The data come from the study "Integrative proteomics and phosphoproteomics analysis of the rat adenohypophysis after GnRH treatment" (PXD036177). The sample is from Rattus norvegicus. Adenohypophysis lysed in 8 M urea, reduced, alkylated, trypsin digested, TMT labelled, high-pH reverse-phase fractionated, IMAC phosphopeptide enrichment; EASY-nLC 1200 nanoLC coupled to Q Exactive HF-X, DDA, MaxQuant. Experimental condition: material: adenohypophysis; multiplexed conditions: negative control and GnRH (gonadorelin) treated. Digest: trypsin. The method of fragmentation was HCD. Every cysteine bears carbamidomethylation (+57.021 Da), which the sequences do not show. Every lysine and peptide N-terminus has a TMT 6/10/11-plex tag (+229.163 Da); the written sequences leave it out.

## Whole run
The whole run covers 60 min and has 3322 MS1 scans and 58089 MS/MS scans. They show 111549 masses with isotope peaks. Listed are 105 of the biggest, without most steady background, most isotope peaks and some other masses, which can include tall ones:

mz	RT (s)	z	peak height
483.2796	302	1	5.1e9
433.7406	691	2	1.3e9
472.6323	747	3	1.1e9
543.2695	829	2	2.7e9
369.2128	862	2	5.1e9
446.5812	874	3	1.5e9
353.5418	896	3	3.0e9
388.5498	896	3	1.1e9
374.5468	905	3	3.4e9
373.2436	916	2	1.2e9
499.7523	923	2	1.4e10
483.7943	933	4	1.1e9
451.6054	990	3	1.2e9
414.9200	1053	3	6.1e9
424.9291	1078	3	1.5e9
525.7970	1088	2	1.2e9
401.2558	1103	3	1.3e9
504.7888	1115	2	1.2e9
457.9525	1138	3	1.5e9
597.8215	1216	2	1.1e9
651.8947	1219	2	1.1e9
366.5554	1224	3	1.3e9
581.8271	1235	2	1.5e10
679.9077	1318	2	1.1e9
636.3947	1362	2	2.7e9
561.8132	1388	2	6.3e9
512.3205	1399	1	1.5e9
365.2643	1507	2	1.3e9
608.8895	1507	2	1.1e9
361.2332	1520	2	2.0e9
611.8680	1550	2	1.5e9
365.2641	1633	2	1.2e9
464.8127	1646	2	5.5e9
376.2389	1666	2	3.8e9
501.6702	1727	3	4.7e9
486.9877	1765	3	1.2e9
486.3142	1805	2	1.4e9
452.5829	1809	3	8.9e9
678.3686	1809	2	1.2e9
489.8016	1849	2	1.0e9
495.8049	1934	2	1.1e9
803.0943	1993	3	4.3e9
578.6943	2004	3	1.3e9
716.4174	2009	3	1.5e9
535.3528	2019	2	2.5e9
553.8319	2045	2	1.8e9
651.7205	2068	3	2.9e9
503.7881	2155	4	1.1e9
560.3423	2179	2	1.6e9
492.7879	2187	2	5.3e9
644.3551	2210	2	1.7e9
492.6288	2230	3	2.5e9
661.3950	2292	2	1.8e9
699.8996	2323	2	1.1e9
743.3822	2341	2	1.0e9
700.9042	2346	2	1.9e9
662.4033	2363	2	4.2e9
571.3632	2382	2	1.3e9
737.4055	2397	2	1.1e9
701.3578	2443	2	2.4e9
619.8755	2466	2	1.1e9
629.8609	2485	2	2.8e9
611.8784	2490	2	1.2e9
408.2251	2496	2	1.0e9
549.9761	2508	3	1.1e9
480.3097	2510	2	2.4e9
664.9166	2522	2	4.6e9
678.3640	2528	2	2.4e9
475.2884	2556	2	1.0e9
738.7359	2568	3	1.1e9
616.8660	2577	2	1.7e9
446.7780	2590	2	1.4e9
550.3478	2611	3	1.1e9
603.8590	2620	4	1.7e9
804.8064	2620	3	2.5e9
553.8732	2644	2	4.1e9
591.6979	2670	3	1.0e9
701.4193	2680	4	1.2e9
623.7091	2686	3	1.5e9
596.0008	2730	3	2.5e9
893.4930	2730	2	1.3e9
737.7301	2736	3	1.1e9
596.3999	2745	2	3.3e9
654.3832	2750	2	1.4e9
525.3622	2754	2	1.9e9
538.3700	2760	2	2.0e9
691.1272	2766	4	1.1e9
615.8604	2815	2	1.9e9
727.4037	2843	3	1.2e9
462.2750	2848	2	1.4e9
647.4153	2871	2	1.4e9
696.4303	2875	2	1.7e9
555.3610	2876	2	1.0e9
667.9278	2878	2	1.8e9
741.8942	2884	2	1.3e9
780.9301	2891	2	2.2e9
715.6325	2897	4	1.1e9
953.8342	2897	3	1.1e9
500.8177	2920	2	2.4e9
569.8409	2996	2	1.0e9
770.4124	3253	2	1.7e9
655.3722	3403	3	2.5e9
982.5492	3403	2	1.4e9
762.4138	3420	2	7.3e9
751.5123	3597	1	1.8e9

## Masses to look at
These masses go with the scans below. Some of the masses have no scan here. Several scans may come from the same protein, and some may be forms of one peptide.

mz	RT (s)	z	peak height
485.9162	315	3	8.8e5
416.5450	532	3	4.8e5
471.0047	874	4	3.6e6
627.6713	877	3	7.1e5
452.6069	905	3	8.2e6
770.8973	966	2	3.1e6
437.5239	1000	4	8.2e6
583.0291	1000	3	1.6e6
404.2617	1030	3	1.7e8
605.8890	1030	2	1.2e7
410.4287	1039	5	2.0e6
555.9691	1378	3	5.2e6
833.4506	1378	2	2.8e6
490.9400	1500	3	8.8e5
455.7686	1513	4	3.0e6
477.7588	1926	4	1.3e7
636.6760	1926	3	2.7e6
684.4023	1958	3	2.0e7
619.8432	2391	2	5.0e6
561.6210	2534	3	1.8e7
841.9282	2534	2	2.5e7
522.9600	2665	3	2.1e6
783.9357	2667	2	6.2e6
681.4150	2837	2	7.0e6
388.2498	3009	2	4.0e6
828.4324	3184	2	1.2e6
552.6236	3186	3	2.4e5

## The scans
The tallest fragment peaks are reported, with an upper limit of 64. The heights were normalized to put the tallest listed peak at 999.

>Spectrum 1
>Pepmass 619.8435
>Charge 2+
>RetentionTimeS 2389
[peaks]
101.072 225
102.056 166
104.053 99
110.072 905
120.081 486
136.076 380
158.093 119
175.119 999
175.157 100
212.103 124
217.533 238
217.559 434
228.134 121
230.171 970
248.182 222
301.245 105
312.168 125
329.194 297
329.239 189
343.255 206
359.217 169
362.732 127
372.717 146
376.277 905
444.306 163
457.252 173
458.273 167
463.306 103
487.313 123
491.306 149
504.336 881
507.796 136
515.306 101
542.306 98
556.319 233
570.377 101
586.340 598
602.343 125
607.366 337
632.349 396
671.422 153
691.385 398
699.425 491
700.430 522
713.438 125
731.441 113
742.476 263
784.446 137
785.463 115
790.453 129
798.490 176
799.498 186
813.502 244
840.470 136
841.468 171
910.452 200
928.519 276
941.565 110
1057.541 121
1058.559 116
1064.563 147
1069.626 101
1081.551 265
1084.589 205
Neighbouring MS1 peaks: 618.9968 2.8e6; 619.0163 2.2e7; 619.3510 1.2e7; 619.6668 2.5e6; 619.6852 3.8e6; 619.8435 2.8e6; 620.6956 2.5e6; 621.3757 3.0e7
Shortlist:
* VVMTAFADR (90%)
Fragment annotation: 175.119 = y1, 230.171 = whole tag, 120.081 = Imm-F, 910.452 = y8, 329.239 = b1, 1064.563 = b8, 158.093 = y1-NH3, 731.441 = b5, 301.245 = a1, 104.053 = Imm-M
Probable co-eluting peptide: LVQTAAQQVAEDK [z=3] - 376.277 = y1, 491.306 = y2, 691.385 = y4, 790.453 = y5, 813.502 = b6, 941.565 = b7, 1069.626 = b8

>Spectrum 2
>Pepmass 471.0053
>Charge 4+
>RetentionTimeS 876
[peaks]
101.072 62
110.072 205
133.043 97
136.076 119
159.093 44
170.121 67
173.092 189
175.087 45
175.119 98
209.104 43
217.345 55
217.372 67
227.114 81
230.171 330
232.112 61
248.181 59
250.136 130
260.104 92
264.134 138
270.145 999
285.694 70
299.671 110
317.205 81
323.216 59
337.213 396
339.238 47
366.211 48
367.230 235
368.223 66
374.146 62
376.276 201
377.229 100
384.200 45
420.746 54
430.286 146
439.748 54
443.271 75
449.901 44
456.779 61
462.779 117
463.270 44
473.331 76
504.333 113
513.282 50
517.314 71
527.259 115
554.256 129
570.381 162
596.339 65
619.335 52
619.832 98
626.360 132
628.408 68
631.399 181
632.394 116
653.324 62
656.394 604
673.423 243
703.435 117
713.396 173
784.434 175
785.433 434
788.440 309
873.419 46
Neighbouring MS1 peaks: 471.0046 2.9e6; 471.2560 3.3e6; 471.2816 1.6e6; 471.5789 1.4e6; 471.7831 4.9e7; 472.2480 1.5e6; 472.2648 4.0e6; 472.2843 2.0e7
Shortlist:
* HCVQTWHAQQK (99%)
Fragment annotation: 230.171 = whole tag, 367.230 = b1, 110.072 = Imm-H, 376.276 = y1, 264.134 = b2(2+), 703.435 = y4, 632.394 = y3, 527.259 = b2, 504.333 = y2, 619.832 = y8-NH3(2+), 133.043 = Imm-C(cam), 101.072 = Imm-Q, 420.746 = y5(2+), 619.335 = y8-H2O(2+), 339.238 = a1, 159.093 = Imm-W

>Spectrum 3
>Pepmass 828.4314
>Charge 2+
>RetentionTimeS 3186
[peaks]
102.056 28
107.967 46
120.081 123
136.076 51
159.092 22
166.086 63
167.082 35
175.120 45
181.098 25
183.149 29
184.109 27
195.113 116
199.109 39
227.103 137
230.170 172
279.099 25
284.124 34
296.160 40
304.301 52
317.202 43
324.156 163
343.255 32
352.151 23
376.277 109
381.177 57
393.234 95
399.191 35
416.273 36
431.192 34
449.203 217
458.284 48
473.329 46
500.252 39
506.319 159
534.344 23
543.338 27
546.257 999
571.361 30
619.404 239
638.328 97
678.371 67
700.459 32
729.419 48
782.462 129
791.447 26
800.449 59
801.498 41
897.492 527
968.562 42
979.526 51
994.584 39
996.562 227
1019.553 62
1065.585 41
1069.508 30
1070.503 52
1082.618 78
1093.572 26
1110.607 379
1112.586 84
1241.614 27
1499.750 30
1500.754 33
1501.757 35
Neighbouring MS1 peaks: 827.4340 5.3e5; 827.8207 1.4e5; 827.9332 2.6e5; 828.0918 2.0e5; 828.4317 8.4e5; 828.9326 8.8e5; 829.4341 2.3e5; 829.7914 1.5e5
Shortlist:
* YLLYDVNPPEGF (99%)
Fragment annotation: 546.257 = y5, 897.492 = b5, 1110.607 = b7, 619.404 = b3, 996.562 = b6, 449.203 = y4, 230.170 = whole tag, 324.156 = internal PPE, 506.319 = b2, 227.103 = internal PE, 782.462 = b4, 120.081 = Imm-F, 195.113 = internal PP, 393.234 = b1, 166.086 = y1, 381.177 = internal PPEG, 136.076 = Imm-Y, 968.562 = a6, 199.109 = internal PE-CO, 431.192 = y4-H2O, 284.124 = internal PEG, 102.056 = Imm-E, 1093.572 = b7-NH3, 279.099 = internal YD, 352.151 = y3

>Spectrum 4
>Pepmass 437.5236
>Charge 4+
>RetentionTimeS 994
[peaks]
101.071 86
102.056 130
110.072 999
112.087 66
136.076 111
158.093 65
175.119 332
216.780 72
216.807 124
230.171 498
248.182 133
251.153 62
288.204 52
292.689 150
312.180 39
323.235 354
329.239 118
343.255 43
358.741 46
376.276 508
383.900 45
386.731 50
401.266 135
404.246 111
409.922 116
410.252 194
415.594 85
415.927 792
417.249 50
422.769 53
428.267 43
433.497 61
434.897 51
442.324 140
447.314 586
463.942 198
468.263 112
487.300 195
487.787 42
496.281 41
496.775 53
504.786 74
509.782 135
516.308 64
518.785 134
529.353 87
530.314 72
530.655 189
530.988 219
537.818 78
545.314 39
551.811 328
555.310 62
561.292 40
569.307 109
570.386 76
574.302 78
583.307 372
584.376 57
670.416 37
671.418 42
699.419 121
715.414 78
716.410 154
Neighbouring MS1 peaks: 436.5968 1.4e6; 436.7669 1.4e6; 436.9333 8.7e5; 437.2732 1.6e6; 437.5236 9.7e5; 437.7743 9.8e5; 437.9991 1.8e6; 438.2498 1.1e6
Shortlist:
* KEQEELRK (90%)
Fragment annotation: 376.276 = y1, 230.171 = whole tag, 323.235 = y3(2+), 551.811 = b5(2+), 102.056 = Imm-E, 101.071 = Imm-Q, 112.087 = Imm-R-NH3, 516.308 = y6(2+), 422.769 = b3(2+), 358.741 = b2(2+)

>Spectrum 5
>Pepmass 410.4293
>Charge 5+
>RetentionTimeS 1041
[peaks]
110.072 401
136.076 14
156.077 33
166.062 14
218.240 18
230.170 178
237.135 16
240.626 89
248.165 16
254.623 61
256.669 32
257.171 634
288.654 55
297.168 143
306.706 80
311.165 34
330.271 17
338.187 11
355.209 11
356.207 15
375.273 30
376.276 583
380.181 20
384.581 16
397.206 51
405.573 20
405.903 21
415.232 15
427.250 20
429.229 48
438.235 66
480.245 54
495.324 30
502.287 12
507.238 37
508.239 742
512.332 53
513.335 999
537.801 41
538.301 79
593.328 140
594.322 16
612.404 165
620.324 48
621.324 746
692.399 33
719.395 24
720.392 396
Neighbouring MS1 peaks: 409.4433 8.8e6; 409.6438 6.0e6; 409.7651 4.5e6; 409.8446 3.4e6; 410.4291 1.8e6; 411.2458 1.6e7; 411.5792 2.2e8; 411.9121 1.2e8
Shortlist:
* IHDGQHGGIYVEHK (45%)
* IHDGQHGGIYVHEK (15%)
The order of two neighbouring residues is in doubt.
Fragment annotation, taking the likeliest candidate: 513.335 = y2, 257.171 = y2(2+), 376.276 = y1, 110.072 = Imm-H, 230.170 = whole tag, 537.801 = y7(2+), 495.324 = y2-H2O, 136.076 = Imm-Y

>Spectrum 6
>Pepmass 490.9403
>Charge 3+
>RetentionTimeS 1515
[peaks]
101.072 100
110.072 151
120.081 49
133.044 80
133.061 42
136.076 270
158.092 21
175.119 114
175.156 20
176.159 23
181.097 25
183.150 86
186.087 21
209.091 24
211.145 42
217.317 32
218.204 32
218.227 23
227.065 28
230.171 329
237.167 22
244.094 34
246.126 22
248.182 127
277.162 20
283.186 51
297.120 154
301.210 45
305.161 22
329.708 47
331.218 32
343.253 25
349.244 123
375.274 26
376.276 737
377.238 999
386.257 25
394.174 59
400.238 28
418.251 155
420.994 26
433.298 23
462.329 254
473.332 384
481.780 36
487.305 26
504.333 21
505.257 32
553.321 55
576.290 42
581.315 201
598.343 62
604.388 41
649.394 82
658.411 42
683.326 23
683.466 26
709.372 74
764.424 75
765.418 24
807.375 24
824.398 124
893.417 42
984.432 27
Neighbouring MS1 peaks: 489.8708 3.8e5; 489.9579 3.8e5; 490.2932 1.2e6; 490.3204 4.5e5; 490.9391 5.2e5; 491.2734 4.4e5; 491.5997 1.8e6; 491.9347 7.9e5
Shortlist:
* M[Oxidation]QAYQDIK (45%)
Fragment annotation: 376.276 = y1, 230.171 = whole tag, 136.076 = Imm-Y, 101.072 = Imm-Q, 576.290 = b3, 604.388 = y3, 505.257 = b2
Probable co-eluting peptide: TSYQDCIK [z=3] - 418.251 = b2, 581.315 = b3, 649.394 = y3, 709.372 = b4, 824.398 = b5, 984.432 = b6

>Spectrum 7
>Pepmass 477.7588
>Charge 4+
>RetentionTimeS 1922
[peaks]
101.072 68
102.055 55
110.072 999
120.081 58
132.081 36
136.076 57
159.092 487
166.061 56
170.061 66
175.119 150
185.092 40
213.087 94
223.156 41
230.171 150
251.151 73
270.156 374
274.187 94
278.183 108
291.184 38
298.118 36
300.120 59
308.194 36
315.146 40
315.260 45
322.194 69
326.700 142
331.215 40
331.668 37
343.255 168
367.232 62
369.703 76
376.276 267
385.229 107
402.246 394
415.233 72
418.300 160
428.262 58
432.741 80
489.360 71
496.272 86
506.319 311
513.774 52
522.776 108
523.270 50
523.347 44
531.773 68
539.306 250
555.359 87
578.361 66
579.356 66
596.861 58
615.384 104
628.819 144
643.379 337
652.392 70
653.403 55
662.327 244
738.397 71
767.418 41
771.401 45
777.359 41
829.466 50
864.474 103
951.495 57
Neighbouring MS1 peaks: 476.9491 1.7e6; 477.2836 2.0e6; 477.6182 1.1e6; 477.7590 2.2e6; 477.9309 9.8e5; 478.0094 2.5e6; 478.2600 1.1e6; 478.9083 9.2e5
Shortlist:
* LYHWQSPDIHQVR (99%)
Fragment annotation: 110.072 = Imm-H, 159.092 = Imm-W, 402.246 = y3, 270.156 = y4(2+), 643.379 = b3, 506.319 = b2, 539.306 = y4, 343.255 = b1, 230.171 = whole tag, 175.119 = y1, 628.819 = b8(2+), 326.700 = y5(2+), 522.776 = b6(2+), 615.384 = a3, 864.474 = y7, 274.187 = y2, 213.087 = internal PD, 432.741 = y7(2+), 251.151 = internal IH, 415.233 = b4(2+), 652.392 = y5, 322.194 = b3(2+), 101.072 = Imm-Q, 531.773 = y9-NH3(2+), 300.120 = internal SPD, 136.076 = Imm-Y, 951.495 = y8, 513.774 = b6-H2O(2+), 829.466 = b4, 315.260 = a1, 767.418 = y6, 223.156 = internal IH-CO, 315.146 = internal WQ, 185.092 = internal SP

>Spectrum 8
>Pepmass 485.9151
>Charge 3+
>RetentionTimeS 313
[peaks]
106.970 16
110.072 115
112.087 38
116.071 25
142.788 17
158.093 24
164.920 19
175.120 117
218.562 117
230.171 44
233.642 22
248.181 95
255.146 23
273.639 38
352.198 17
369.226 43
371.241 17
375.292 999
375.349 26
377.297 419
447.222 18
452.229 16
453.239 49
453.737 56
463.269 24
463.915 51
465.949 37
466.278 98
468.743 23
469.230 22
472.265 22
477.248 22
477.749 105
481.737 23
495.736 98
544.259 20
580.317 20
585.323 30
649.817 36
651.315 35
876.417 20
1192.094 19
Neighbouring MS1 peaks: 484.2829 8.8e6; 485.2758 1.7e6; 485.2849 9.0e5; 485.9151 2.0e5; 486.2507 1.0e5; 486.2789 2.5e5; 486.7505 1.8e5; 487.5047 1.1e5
Shortlist:
* SRECNNPPPR (90%)
Fragment annotation: 175.120 = y1, 495.736 = b6(2+), 466.278 = y4, 230.171 = whole tag, 369.226 = y3, 112.087 = Imm-R-NH3, 585.323 = b3-NH3, 158.093 = y1-NH3, 255.146 = y2-NH3, 233.642 = y4(2+), 580.317 = y5, 876.417 = b5, 544.259 = b7(2+), 352.198 = y3-NH3

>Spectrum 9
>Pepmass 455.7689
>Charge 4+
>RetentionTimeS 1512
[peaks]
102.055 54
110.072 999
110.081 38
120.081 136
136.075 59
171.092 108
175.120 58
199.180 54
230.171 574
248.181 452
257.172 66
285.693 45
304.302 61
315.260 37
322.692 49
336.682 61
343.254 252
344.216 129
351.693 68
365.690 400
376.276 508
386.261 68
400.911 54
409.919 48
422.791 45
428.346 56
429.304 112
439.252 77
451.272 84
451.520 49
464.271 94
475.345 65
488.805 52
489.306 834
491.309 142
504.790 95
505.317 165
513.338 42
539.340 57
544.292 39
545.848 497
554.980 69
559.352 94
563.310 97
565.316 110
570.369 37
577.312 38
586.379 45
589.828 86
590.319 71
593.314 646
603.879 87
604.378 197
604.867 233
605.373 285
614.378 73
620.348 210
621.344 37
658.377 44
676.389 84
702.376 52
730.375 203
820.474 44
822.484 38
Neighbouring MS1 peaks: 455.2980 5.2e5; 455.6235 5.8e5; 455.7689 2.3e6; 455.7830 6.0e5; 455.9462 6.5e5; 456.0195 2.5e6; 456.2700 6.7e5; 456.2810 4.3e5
Shortlist:
* FSEHIKDEK (99%)
Fragment annotation: 110.072 = Imm-H, 489.306 = y4(2+), 593.314 = b3, 230.171 = whole tag, 376.276 = y1, 545.848 = y5(2+), 365.690 = b4(2+), 605.373 = y6-H2O(2+), 620.348 = y3, 730.375 = b4, 505.317 = y2, 120.081 = Imm-F, 565.316 = a3, 464.271 = b2, 439.252 = b7(3+), 614.378 = y6(2+), 400.911 = b6(3+), 102.055 = Imm-E, 702.376 = a4, 409.919 = y6(3+), 586.379 = internal IKD, 658.377 = b7(2+)

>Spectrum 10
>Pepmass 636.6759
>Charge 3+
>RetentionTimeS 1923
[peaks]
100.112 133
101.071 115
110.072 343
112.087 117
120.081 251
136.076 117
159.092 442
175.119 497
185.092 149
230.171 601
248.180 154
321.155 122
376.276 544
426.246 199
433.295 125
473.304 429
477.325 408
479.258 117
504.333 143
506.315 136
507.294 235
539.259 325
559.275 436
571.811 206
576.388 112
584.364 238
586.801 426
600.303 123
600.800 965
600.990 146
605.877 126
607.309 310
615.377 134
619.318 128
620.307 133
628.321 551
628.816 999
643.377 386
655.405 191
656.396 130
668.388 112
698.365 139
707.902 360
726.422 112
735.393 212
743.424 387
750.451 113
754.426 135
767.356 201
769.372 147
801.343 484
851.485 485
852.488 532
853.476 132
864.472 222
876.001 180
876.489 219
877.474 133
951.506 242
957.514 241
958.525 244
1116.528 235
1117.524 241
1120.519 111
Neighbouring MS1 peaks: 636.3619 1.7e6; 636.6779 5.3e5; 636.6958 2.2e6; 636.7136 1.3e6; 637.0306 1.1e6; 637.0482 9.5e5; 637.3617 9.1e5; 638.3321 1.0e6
The same neutral mass as scan 7, in a different charge state and at about the same time. Shared peaks include that scan's b2, b3, b8(2+), y1, y7 and y8.
Shortlist:
* LYHWQSPDIHQVR (99%)
Fragment annotation: 628.816 = b8(2+), 230.171 = whole tag, 175.119 = y1, 159.092 = Imm-W, 643.377 = b3, 110.072 = Imm-H, 958.525 = b5 isotope, 951.506 = y8, 957.514 = b5, 864.472 = y7, 506.315 = b2, 615.377 = a3, 620.307 = b8-NH3(2+), 479.258 = b5(2+), 112.087 = Imm-R-NH3, 136.076 = Imm-Y, 101.071 = Imm-Q

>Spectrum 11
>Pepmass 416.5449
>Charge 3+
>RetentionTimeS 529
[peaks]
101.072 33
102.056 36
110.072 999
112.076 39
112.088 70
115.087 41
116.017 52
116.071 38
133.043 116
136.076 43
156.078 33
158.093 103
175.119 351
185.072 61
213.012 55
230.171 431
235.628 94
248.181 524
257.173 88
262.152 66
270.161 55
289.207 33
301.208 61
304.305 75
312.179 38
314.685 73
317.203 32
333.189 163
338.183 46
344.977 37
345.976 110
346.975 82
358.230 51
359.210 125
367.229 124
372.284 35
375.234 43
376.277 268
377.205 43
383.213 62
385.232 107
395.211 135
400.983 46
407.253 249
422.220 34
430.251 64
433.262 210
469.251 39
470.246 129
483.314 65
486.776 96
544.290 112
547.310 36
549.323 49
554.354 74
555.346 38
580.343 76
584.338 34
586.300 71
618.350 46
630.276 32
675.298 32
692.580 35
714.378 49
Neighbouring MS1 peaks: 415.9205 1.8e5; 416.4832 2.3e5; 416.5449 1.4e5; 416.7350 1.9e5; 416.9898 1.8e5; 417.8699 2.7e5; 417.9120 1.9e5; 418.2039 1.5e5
Shortlist:
* M[Oxidation]IGACHASR (99%)
Fragment annotation: 110.072 = Imm-H, 230.171 = whole tag, 175.119 = y1, 333.189 = y3, 395.211 = precursor-CH4SO(3+), 470.246 = y4, 133.043 = Imm-C(cam), 158.093 = y1-NH3, 235.628 = y4(2+), 554.354 = b4-CH4SO, 112.088 = Imm-R-NH3, 262.152 = y2, 483.314 = b3-CH4SO, 714.378 = b5-CH4SO, 618.350 = b4, 377.205 = b1, 547.310 = b3, 630.276 = y5

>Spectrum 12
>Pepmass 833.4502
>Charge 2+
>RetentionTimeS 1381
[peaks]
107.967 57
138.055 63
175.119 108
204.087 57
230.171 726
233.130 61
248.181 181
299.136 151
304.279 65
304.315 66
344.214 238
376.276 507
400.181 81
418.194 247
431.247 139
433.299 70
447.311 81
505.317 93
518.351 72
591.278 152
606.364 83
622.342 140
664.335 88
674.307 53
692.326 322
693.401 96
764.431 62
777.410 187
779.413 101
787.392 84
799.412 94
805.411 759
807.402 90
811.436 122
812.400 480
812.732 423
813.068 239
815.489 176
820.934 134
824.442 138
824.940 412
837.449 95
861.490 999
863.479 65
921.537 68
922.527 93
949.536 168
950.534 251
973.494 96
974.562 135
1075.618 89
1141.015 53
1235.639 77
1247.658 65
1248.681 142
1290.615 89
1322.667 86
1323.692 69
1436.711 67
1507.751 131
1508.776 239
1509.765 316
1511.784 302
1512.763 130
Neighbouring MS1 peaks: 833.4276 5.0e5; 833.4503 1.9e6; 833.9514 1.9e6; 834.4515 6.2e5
Shortlist:
* NSCTLPASTEK (99%)
Fragment annotation: 861.490 = y6, 805.411 = b5, 230.171 = whole tag, 376.276 = y1, 824.940 = precursor-NH3(2+), 692.326 = b4, 344.214 = b1, 777.410 = a5, 591.278 = b3, 431.247 = b2, 824.442 = precursor-H2O(2+), 974.562 = y7, 693.401 = y4, 973.494 = b7, 505.317 = y2, 1290.615 = b10, 1075.618 = y8, 1322.667 = y10, 787.392 = b5-H2O, 606.364 = y3, 1235.639 = y9, 764.431 = y5, 674.307 = b4-H2O

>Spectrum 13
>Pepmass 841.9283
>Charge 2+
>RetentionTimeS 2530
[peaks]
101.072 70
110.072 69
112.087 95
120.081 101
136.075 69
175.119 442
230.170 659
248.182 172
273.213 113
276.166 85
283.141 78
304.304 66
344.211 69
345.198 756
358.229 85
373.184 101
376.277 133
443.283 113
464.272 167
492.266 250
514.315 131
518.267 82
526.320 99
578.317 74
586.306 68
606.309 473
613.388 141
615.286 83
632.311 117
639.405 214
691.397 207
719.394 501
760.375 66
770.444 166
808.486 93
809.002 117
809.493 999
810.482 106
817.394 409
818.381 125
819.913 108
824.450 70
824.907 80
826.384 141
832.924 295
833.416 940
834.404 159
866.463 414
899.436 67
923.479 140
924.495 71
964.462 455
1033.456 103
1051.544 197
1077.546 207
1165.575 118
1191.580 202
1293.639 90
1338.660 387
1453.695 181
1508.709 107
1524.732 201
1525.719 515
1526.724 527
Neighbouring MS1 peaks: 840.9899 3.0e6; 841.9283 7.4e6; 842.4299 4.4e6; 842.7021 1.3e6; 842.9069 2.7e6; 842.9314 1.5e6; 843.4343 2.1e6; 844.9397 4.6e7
Shortlist:
* DFNLFGQNQNTR (99%)
Fragment annotation: 833.416 = precursor-NH3(2+), 345.198 = b1, 230.170 = whole tag, 719.394 = b4, 606.309 = b3, 964.462 = y8, 175.119 = y1, 866.463 = b5, 817.394 = y7, 1338.660 = y11, 832.924 = precursor-H2O(2+), 492.266 = b2, 691.397 = a4, 1077.546 = y9, 1191.580 = y10, 1051.544 = b7, 464.272 = a2, 923.479 = b6, 1165.575 = b8, 632.311 = y5, 120.081 = Imm-F, 373.184 = y3-NH3, 112.087 = Imm-R-NH3, 1293.639 = b9, 276.166 = y2, 615.286 = y5-NH3, 518.267 = y4, 578.317 = a3, 101.072 = Imm-Q, 760.375 = y6

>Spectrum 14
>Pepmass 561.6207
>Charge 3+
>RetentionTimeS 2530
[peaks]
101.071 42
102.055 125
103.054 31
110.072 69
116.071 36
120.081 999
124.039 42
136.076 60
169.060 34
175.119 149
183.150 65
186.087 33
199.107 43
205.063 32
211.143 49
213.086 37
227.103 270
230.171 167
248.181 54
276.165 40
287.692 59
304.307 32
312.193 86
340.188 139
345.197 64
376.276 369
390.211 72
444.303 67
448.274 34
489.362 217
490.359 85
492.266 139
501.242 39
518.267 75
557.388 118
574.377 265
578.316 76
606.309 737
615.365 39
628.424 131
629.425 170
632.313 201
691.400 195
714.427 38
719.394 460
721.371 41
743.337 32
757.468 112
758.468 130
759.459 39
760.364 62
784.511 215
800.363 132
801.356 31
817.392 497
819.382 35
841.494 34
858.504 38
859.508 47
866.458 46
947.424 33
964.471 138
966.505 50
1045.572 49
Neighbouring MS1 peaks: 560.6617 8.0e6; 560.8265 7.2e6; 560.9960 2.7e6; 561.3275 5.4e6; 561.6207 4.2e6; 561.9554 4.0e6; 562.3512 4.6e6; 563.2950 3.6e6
Same neutral mass as scan 13, at another charge and at about the same time. The peaks in common include scan 13's b5, y1, y2, y4, y5, y6, y7 and y8.
Shortlist:
* DFNLFGQNQNTR (99%)
Fragment annotation: 120.081 = Imm-F, 606.309 = b3, 817.392 = y7, 719.394 = b4, 632.313 = y5, 691.400 = a4, 230.171 = whole tag, 175.119 = y1, 492.266 = b2, 964.471 = y8, 800.363 = y7-NH3, 578.316 = a3, 518.267 = y4, 390.211 = y3, 345.197 = b1, 760.364 = y6, 866.458 = b5, 101.071 = Imm-Q, 276.165 = y2, 501.242 = y4-NH3, 947.424 = y8-NH3, 186.087 = internal GQ, 743.337 = y6-NH3

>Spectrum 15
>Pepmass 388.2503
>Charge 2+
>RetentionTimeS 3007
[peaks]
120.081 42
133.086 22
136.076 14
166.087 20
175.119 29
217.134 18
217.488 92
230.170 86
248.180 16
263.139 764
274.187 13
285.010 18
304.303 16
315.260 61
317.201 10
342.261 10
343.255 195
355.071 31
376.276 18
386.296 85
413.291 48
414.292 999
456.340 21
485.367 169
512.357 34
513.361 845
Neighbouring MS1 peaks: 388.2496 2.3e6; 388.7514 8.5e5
Shortlist: unassigned

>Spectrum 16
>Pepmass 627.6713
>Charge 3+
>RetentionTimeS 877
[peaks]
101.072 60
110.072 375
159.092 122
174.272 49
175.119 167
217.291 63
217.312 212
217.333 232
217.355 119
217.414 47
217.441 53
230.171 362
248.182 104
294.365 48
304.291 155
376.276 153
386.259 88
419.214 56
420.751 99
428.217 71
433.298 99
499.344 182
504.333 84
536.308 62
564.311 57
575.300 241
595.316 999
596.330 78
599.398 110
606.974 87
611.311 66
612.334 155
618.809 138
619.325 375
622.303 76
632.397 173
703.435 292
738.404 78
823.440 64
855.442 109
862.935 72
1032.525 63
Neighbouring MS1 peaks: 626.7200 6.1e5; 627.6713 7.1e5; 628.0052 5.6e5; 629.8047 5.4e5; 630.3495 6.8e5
The same neutral mass as scan 2, in a different charge state and at about the same time. The peaks in common include scan 2's y1, y2, y3, y4 and y5(2+).
Shortlist:
* HCVQTWHAQQK (99%)
Fragment annotation: 110.072 = Imm-H, 619.325 = y8-H2O(2+), 230.171 = whole tag, 703.435 = y4, 632.397 = y3, 376.276 = y1, 159.092 = Imm-W, 855.442 = b5, 420.751 = y5(2+), 504.333 = y2, 428.217 = b5(2+), 101.072 = Imm-Q, 564.311 = y7(2+), 419.214 = b5-H2O(2+)

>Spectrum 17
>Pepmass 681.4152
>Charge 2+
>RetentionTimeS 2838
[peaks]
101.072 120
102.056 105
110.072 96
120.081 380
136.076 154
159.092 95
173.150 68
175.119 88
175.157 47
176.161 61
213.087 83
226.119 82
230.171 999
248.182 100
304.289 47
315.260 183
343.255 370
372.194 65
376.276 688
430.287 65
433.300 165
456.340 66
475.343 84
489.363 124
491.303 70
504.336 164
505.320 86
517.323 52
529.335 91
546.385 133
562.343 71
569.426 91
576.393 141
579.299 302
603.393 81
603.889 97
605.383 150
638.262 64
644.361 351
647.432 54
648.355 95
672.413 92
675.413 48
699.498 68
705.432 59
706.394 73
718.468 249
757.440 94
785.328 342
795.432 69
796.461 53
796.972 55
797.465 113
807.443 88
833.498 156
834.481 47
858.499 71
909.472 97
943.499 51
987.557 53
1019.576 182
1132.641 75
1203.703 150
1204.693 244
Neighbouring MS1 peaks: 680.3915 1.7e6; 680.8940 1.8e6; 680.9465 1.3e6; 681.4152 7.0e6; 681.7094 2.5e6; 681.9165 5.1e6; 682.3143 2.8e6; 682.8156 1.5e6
Shortlist:
* LWDLTAGK (99%)
Fragment annotation: 230.171 = whole tag, 376.276 = y1, 343.255 = b1, 644.361 = b3, 718.468 = y5, 315.260 = a1, 1019.576 = y7, 433.300 = y2, 504.336 = y3, 833.498 = y6, 605.383 = y4, 159.092 = Imm-W, 757.440 = b4, 672.413 = precursor-H2O(2+), 529.335 = b2, 858.499 = b5

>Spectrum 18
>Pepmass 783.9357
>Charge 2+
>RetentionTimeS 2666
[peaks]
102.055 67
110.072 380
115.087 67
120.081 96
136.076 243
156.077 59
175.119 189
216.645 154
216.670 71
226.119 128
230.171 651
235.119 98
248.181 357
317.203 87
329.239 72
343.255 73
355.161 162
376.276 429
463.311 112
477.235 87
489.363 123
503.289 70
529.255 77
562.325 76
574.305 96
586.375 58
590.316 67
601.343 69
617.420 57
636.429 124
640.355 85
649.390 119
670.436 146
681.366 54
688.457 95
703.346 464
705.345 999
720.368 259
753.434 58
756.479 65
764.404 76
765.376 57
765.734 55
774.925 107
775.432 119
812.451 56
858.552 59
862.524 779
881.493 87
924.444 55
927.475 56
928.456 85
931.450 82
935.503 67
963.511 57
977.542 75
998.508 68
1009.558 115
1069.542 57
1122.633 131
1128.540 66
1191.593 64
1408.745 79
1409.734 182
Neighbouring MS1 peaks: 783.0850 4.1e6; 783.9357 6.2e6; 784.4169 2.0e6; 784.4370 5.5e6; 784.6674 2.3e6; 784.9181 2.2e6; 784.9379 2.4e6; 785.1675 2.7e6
Shortlist:
* SCLDPEFLK (99%)
Fragment annotation: 705.345 = b4, 862.524 = y5, 230.171 = whole tag, 376.276 = y1, 636.429 = y3, 489.363 = y2, 775.432 = precursor-H2O(2+) isotope, 774.925 = precursor-H2O(2+), 120.081 = Imm-F, 317.203 = b1, 477.235 = b2, 562.325 = a3, 102.055 = Imm-E, 590.316 = b3, 1191.593 = b8

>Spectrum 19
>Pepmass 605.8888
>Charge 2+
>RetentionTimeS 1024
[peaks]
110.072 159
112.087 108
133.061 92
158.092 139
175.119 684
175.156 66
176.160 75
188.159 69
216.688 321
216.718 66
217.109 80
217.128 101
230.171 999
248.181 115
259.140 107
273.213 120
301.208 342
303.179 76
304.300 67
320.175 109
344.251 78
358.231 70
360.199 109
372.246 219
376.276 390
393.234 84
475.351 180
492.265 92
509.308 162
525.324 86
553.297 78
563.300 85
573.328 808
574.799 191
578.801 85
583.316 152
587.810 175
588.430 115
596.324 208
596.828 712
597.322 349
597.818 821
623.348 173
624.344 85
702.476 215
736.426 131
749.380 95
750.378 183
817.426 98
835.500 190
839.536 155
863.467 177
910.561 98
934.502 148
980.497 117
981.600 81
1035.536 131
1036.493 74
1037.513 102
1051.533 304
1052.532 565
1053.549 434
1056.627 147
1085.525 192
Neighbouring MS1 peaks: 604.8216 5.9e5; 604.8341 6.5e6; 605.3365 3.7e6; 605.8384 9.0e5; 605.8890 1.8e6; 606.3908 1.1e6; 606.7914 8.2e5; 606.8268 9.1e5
Shortlist:
* AAHNLVK (99%)
Fragment annotation: 230.171 = whole tag, 376.276 = y1, 301.208 = b1, 372.246 = b2, 702.476 = y4, 835.500 = b6, 475.351 = y2, 623.348 = b4, 509.308 = b3, 110.072 = Imm-H, 839.536 = y5, 736.426 = b5, 273.213 = a1, 588.430 = y3, 360.199 = b5-NH3(2+), 910.561 = y6, 344.251 = a2

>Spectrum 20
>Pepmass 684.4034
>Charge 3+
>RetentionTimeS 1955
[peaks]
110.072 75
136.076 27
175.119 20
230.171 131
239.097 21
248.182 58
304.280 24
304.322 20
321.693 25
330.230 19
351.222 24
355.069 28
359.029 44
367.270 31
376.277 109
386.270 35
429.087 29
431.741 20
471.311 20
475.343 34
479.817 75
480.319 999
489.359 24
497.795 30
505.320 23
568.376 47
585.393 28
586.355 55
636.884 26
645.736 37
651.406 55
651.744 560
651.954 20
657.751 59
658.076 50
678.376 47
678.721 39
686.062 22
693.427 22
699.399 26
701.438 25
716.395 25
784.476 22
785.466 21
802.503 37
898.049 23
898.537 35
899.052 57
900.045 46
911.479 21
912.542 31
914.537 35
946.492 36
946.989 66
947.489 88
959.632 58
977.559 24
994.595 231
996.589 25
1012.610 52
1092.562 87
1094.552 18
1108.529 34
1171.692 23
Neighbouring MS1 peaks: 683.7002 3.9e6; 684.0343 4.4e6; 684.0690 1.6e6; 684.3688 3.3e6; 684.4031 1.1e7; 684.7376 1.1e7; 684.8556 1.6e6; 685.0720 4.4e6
Shortlist: no peptide assigned

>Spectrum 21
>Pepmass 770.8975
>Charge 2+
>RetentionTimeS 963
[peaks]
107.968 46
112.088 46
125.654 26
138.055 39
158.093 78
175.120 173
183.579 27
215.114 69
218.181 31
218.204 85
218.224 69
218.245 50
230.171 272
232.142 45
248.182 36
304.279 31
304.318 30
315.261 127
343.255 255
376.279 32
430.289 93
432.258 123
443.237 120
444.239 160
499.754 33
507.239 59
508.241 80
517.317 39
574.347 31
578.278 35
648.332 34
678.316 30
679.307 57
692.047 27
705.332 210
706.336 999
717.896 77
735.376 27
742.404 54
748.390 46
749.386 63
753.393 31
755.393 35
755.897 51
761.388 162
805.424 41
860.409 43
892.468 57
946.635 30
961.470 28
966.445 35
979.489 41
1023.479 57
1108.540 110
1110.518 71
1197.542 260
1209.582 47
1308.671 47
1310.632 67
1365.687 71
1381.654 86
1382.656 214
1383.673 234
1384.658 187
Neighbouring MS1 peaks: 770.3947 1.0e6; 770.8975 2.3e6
Shortlist:
* LSSGSGSSSETVGR isolated at M+1 (99%)
Fragment annotation: 230.171 = whole tag, 1197.542 = y13, 343.255 = b1, 175.120 = y1, 761.388 = precursor-H2O(2+), 315.261 = a1, 432.258 = y4, 1108.540 = b10, 430.289 = b2, 158.093 = y1-NH3, 1365.687 = b13, 1110.518 = y12, 215.114 = y2-NH3, 892.468 = b8, 1023.479 = y11, 1308.671 = b12, 1209.582 = b11, 112.088 = Imm-R-NH3, 232.142 = y2, 805.424 = b7, 979.489 = b9, 517.317 = b3, 966.445 = y10, 648.332 = y6, 574.347 = b4, 961.470 = b9-H2O, 735.376 = y7

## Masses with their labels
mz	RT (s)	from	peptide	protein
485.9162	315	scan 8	SRECNNPPPR	Complement component C7 (A0ABK0M8W6)
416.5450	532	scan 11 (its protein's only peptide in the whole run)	M[Oxidation]IGACHASR	Thrb (or a close relative) (rests on one peptide)
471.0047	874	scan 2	HCVQTWHAQQK	Arhgef17
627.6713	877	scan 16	HCVQTWHAQQK	Arhgef17
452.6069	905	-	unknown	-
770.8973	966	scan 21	LSSGSGSSSETVGR isolated at M+1	Arhgef17
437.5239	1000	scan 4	KEQEELRK	Pofut2
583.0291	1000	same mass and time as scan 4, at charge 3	KEQEELRK	Pofut2
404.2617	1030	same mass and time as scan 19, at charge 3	AAHNLVK	Pfkm
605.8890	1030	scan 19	AAHNLVK	Pfkm
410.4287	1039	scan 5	IHDGQHGGIYVEHK (only a guess)	-
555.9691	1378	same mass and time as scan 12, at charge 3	NSCTLPASTEK	Complement component C7 (A0ABK0M8W6)
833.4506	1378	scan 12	NSCTLPASTEK	Complement component C7 (A0ABK0M8W6)
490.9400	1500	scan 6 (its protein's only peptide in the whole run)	M[Oxidation]QAYQDIK (only a guess)	RCG49687, isoform CRA_e (A6K2I5), if the peptide is right (rests on one peptide)
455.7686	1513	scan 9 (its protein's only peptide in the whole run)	FSEHIKDEK	R3hdm2 (rests on one peptide)
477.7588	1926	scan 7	LYHWQSPDIHQVR	Pofut2
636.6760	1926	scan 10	LYHWQSPDIHQVR	Pofut2
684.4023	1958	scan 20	unknown	-
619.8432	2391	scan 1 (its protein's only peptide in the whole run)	VVMTAFADR	Abcc8 (or a close relative) (rests on one peptide)
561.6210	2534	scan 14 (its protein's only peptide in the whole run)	DFNLFGQNQNTR	Dnajb9 (rests on one peptide)
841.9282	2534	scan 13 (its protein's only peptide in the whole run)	DFNLFGQNQNTR	Dnajb9 (rests on one peptide)
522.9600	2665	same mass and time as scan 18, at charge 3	SCLDPEFLK	Arhgef17
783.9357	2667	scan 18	SCLDPEFLK	Arhgef17
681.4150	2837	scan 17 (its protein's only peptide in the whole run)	LWDLTAGK	Katnb1 (rests on one peptide)
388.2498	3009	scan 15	unknown	-
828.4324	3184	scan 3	YLLYDVNPPEGF	Pofut2
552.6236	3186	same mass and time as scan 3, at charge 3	YLLYDVNPPEGF	Pofut2

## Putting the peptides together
- Scans 2, 16, 18 and 21: 3 peptides of Rho guanine nucleotide exchange factor 17 (Arhgef17, A0A0G2JXT9). These scans cover residues 1127-1137, 1472-1480 and 2032-2045 of its 2057 residues.
- Scans 3, 4, 7 and 10: 3 peptides of GDP-fucose protein O-fucosyltransferase 2 (Pofut2, D3ZUN5). These scans cover residues 159-170, 203-215 and 451-458 of its 543 residues.
- Scans 8 and 12: 2 peptides of Complement component C7 (C7, A0ABK0M8W6). These scans cover residues 500-509 and 742-752 of its 824 residues.